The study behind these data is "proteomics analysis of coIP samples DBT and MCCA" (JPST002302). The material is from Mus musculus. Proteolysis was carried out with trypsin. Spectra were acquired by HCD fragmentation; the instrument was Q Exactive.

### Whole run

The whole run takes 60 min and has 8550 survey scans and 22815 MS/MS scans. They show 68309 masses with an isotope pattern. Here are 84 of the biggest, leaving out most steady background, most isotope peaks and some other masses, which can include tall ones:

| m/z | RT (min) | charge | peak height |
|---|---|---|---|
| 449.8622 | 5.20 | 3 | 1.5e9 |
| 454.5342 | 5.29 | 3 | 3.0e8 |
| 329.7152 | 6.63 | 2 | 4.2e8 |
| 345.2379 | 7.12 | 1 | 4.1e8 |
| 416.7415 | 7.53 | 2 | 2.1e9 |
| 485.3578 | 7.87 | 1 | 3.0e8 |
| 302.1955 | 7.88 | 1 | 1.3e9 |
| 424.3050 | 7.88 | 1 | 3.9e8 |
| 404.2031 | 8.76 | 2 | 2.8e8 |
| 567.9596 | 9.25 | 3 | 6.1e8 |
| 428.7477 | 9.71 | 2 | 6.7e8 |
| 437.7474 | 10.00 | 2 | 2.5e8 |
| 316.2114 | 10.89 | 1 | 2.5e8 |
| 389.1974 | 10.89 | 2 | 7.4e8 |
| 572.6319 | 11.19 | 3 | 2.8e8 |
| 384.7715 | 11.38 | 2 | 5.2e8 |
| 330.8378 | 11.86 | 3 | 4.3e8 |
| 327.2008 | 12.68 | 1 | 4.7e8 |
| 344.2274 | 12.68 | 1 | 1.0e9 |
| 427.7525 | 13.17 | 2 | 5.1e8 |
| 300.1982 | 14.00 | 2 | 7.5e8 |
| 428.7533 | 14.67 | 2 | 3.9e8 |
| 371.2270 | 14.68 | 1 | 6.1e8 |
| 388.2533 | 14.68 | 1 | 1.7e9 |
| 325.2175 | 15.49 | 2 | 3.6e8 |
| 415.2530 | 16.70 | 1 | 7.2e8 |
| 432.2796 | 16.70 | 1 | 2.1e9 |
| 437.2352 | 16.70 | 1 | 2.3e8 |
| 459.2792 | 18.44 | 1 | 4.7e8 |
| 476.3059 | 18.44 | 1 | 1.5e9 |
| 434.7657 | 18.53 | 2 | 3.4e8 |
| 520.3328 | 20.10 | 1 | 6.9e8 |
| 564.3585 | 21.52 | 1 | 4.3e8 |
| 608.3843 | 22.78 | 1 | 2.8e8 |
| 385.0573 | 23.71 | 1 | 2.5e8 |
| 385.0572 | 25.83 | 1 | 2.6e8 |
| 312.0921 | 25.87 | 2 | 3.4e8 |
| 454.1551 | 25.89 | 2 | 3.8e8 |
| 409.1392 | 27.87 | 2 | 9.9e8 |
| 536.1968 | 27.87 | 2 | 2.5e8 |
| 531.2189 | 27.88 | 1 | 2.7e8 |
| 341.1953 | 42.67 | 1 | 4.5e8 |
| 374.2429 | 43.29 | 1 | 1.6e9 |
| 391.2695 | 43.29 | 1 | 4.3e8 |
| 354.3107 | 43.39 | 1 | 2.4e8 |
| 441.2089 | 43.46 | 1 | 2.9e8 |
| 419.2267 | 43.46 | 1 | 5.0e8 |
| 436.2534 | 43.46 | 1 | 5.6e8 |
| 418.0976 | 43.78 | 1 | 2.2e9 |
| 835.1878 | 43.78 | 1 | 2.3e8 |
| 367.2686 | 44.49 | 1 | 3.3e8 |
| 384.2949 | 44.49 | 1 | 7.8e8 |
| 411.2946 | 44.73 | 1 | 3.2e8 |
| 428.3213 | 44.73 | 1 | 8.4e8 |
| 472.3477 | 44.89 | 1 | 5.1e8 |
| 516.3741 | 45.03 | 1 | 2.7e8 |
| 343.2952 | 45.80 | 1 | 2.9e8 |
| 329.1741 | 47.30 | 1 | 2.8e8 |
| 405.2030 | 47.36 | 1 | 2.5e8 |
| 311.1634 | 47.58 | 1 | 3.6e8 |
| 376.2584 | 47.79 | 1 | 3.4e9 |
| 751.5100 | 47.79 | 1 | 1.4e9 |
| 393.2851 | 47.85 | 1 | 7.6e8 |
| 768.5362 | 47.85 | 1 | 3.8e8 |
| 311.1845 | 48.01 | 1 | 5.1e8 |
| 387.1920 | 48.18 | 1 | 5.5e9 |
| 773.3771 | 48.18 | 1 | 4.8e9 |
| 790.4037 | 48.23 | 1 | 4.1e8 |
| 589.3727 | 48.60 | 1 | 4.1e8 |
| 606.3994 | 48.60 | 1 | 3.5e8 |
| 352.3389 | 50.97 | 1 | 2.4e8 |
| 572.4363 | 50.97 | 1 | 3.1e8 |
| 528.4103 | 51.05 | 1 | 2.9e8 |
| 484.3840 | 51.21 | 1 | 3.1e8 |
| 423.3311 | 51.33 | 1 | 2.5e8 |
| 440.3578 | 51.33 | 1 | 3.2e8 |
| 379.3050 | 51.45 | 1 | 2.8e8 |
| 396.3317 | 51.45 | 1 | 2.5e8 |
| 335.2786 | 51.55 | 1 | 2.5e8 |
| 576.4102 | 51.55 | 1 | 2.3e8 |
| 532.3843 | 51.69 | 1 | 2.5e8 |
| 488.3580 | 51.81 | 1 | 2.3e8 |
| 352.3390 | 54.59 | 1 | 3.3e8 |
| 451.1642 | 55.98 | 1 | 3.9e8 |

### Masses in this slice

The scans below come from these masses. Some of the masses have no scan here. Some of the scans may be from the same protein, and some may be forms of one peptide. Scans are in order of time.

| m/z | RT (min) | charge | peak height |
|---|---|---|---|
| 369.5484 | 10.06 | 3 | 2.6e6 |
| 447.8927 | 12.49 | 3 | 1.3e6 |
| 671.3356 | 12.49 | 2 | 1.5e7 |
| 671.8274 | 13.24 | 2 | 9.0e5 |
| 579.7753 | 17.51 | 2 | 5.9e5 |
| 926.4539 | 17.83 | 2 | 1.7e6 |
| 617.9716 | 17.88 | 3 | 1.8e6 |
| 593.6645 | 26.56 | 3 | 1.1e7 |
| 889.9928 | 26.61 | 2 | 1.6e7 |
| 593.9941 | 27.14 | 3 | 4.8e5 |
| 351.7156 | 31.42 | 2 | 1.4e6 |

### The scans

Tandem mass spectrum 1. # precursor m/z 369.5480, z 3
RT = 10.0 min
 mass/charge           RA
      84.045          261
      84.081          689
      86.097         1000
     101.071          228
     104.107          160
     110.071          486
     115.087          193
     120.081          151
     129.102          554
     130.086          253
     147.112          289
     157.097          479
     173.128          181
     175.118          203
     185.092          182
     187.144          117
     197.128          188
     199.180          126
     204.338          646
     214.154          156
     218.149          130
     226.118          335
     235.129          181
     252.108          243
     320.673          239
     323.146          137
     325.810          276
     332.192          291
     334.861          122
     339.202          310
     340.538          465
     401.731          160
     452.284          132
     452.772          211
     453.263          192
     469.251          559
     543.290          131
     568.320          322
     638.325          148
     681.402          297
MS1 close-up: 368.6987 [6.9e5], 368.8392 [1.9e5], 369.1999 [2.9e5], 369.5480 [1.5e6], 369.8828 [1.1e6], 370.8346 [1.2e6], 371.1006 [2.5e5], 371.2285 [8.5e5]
Interpreted peaks:
- 147.112: y1 +K
- 218.149: y2 +A
- 332.192: y3 +N
- 469.251: y4 +H
- 235.129: y4^2
- 568.320: y5 +V
- 681.402: y6 +L
- 340.538: y9^3 +PQL
- 185.092: b2 +SP
- 129.102: y1-18
- 130.086: y1-17
- 453.263: y8-17^2
- 157.097: a2
- 226.118: internal PQ
- 252.108: internal HN
- 323.146: internal HNA
- 339.202: internal PQL
- 452.284: internal PQLL
- 84.045: immonium Q-17
- 84.081: immonium K-17
- 86.097: immonium L/I
- 101.071: immonium Q
- 110.071: immonium H
Proposed peptide: SPQLLVHNAK
Conf.: fair
Other contenders: none close

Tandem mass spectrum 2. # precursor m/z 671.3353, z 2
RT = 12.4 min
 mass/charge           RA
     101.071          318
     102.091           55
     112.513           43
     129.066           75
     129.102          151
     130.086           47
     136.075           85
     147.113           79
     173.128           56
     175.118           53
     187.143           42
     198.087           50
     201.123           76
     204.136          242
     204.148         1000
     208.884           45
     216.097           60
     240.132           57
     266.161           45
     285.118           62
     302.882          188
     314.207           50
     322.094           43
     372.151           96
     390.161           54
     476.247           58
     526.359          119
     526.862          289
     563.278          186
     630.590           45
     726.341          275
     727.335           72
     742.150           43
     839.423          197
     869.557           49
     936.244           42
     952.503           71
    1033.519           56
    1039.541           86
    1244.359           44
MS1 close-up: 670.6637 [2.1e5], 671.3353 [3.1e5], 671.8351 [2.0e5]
Interpreted peaks:
- 147.113: y1 +K
- 476.247: y4 +SNQ
- 563.278: y5 +S
- 726.341: y6 +Y
- 839.423: y7 +L
- 952.503: y8 +L
- 1039.541: y9 +S
- 390.161: b4
- 129.102: y1-18
- 130.086: y1-17
- 285.118: b3-18
- 372.151: b4-18
- 314.207: internal SLL
- 101.071: immonium Q
- 136.075: immonium Y
Proposed peptide: SSQSLLYSSNQK
Conf.: firm
Other contenders: none close

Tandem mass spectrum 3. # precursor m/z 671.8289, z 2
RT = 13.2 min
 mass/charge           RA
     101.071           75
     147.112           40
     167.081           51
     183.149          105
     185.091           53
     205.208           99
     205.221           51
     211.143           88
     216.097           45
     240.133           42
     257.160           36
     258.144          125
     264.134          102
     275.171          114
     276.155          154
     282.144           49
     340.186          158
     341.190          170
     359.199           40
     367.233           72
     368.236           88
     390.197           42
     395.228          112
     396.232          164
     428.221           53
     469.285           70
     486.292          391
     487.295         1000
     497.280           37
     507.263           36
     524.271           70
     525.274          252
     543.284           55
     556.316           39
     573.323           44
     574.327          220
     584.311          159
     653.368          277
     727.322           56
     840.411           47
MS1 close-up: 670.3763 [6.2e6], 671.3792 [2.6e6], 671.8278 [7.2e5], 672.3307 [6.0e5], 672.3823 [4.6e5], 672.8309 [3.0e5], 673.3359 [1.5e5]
Against scan 2, the neutral mass is about 0.99 Da heavier. Recurring here: scan 2's y1. Moved by the same mass: that scan's y6 to 727.322, y7 to 840.411.
Interpreted peaks:
- 147.112: y1 +K
- 275.171: y2 +Q
- 390.197: y3 +N(+0.98)
- 727.322: y6 +YSS
- 840.411: y7 +L
- 257.160: y2-18
- 258.144: y2-17
- 101.071: immonium Q
Proposed peptide: SSQSLLYSSN(+0.98)QK
Conf.: tentative
Other contenders: none close

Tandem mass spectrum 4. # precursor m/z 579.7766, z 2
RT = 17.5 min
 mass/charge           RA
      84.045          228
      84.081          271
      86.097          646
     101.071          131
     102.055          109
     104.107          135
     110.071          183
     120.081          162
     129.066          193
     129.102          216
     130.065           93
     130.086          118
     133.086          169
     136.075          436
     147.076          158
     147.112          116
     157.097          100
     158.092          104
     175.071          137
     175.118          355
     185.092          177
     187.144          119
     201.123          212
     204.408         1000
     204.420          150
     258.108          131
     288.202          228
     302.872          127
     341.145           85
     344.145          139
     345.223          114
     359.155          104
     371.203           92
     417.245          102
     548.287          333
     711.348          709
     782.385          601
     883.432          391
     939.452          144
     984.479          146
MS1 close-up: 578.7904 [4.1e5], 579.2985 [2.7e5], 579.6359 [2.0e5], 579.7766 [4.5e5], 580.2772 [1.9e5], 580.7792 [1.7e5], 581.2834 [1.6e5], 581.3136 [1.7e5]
Interpreted peaks:
- 175.118: y1 +R
- 288.202: y2 +L
- 417.245: y3 +E
- 548.287: y4 +M
- 711.348: y5 +Y
- 782.385: y6 +A
- 883.432: y7 +T
- 984.479: y8 +T
- 175.071: b2 +SS
- 158.092: y1-17
- 258.108: b3-18
- 359.155: b4-18
- 147.076: a2
- 84.045: immonium E-18
- 86.097: immonium L/I
- 102.055: immonium E
- 136.075: immonium Y
Proposed peptide: SSTTAYMELR
Conf.: firm
Other contenders: none close

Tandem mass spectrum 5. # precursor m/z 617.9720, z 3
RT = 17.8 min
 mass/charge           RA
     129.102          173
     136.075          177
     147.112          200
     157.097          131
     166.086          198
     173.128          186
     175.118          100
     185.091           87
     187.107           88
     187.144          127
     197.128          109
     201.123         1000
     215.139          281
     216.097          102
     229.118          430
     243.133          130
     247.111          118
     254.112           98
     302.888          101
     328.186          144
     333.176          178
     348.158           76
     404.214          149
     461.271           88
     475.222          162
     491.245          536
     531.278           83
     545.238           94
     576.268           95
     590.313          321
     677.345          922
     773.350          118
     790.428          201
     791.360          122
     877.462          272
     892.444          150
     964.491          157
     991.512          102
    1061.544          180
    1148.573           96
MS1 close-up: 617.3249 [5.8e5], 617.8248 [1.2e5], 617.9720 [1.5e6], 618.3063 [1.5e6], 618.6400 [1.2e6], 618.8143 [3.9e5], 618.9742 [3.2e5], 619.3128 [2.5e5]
Interpreted peaks:
- 147.112: y1 +K
- 333.176: y3 +GE
- 404.214: y4 +A
- 491.245: y5 +S
- 590.313: y6 +V
- 677.345: y7 +S
- 790.428: y8 +L
- 877.462: y9 +S
- 964.491: y10 +S
- 1061.544: y11 +P
- 531.278: y11^2
- 1148.573: y12 +S
- 229.118: b2 +DI
- 328.186: b3 +V
- 475.222: b4 +M(+15.99)
- 576.268: b5 +T
- 791.360: b7 +QS
- 129.102: y1-18
- 773.350: b7-18
- 201.123: a2
- 157.097: internal SP-28
- 185.091: internal SP
- 187.107: internal SV
- 216.097: internal QS
- 247.111: internal VM(+15.99)
- 348.158: internal VM(+15.99)T
Proposed peptide: DIVM(+15.99)TQSPSSLSVSAGEK
Conf.: firm
Other contenders: none close

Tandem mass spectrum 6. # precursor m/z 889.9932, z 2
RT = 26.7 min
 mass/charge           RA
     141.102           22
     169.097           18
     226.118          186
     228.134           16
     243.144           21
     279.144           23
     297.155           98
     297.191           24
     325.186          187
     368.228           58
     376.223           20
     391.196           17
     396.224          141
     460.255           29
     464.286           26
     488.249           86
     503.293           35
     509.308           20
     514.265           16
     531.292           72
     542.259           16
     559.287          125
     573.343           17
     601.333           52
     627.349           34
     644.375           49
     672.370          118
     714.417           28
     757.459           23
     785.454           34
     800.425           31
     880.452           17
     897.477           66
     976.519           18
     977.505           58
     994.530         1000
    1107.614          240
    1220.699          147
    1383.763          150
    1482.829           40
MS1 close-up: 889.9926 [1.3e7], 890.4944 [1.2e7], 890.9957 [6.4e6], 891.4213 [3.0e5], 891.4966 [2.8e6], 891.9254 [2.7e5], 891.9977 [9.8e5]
Interpreted peaks:
- 503.293: y4
- 800.425: y7 +PAE
- 897.477: y8 +P
- 994.530: y9 +P
- 1107.614: y10 +L
- 1220.699: y11 +I
- 1383.763: y12 +Y
- 1482.829: y13 +V
- 169.097: b2 +AP
- 297.155: b3 +Q
- 396.224: b4 +V
- 559.287: b5 +Y
- 672.370: b6 +I
- 785.454: b7 +L
- 880.452: y8-17
- 976.519: y9-18
- 977.505: y9-17
- 279.144: b3-18
- 542.259: b5-17
- 141.102: a2
- 368.228: a4
- 531.292: a5
- 644.375: a6
- 757.459: a7
- 226.118: internal PQ
- 228.134: internal QV
- 325.186: internal PQV
- 376.223: internal VYI
- 391.196: internal QVY
- 488.249: internal PQVY
- 601.333: internal PQVYI
- 714.417: internal PQVYIL
Proposed peptide: APQVYILPPPAEQLSR
Conf.: firm
Other contenders: none close

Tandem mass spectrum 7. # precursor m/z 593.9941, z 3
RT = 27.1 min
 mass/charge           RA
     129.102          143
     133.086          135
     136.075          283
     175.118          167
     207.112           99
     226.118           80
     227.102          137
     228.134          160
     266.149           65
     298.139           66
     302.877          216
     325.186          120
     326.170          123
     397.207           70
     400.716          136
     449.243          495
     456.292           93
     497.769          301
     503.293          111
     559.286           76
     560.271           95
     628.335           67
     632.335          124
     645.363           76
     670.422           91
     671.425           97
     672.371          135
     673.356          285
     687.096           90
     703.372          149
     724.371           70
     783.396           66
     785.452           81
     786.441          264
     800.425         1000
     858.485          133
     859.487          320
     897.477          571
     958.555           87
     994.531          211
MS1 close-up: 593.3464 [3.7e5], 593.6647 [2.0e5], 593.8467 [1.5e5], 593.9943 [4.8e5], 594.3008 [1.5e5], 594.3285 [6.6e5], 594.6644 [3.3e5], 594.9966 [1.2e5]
Compared with scan 6, the neutral mass is about 0.99 Da heavier. Recurring here: that scan's y4, y7, y8 and y9. Moved by the same mass: that scan's b3 to 298.139, b4 to 397.207, b5 to 560.271, b6 to 673.356, b7 to 786.441.
Interpreted peaks:
- 175.118: y1 +R
- 503.293: y4 +QLS
- 632.335: y5 +E
- 703.372: y6 +A
- 800.425: y7 +P
- 400.716: y7^2
- 897.477: y8 +P
- 449.243: y8^2
- 994.531: y9 +P
- 497.769: y9^2
- 298.139: b3 +APQ(+0.98)
- 397.207: b4 +V
- 560.271: b5 +Y
- 673.356: b6 +I
- 786.441: b7 +L
- 783.396: y7-17
- 645.363: a6
- 227.102: internal PQ(+0.98)
- 266.149: internal PPA
- 326.170: internal PQ(+0.98)V
- 136.075: immonium Y
Proposed peptide: APQ(+0.98)VYILPPPAEQLSR
Conf.: good
Other contenders: none close

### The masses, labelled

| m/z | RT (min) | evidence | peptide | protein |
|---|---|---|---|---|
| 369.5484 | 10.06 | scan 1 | SPQLLVHNAK (uncertain) | - |
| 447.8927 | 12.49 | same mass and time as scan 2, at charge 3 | SSQSLLYSSNQK | Aberrantly recombined kappa chain Vk8/J1 region (A2N494) |
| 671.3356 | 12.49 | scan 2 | SSQSLLYSSNQK | Aberrantly recombined kappa chain Vk8/J1 region (A2N494) |
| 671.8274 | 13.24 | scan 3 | SSQSLLYSSN(+0.98)QK (uncertain) | Aberrantly recombined kappa chain Vk8/J1 region (A2N494), if the peptide is right |
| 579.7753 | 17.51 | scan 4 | SSTTAYMELR | a variant or close relative of Igh |
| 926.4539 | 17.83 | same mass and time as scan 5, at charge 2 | DIVM(+15.99)TQSPSSLSVSAGEK | Igkv8-28 |
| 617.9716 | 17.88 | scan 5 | DIVM(+15.99)TQSPSSLSVSAGEK | Igkv8-28 |
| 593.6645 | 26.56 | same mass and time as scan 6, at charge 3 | APQVYILPPPAEQLSR | Ighg |
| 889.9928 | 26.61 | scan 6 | APQVYILPPPAEQLSR | Ighg |
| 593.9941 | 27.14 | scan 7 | APQ(+0.98)VYILPPPAEQLSR | Ighg |
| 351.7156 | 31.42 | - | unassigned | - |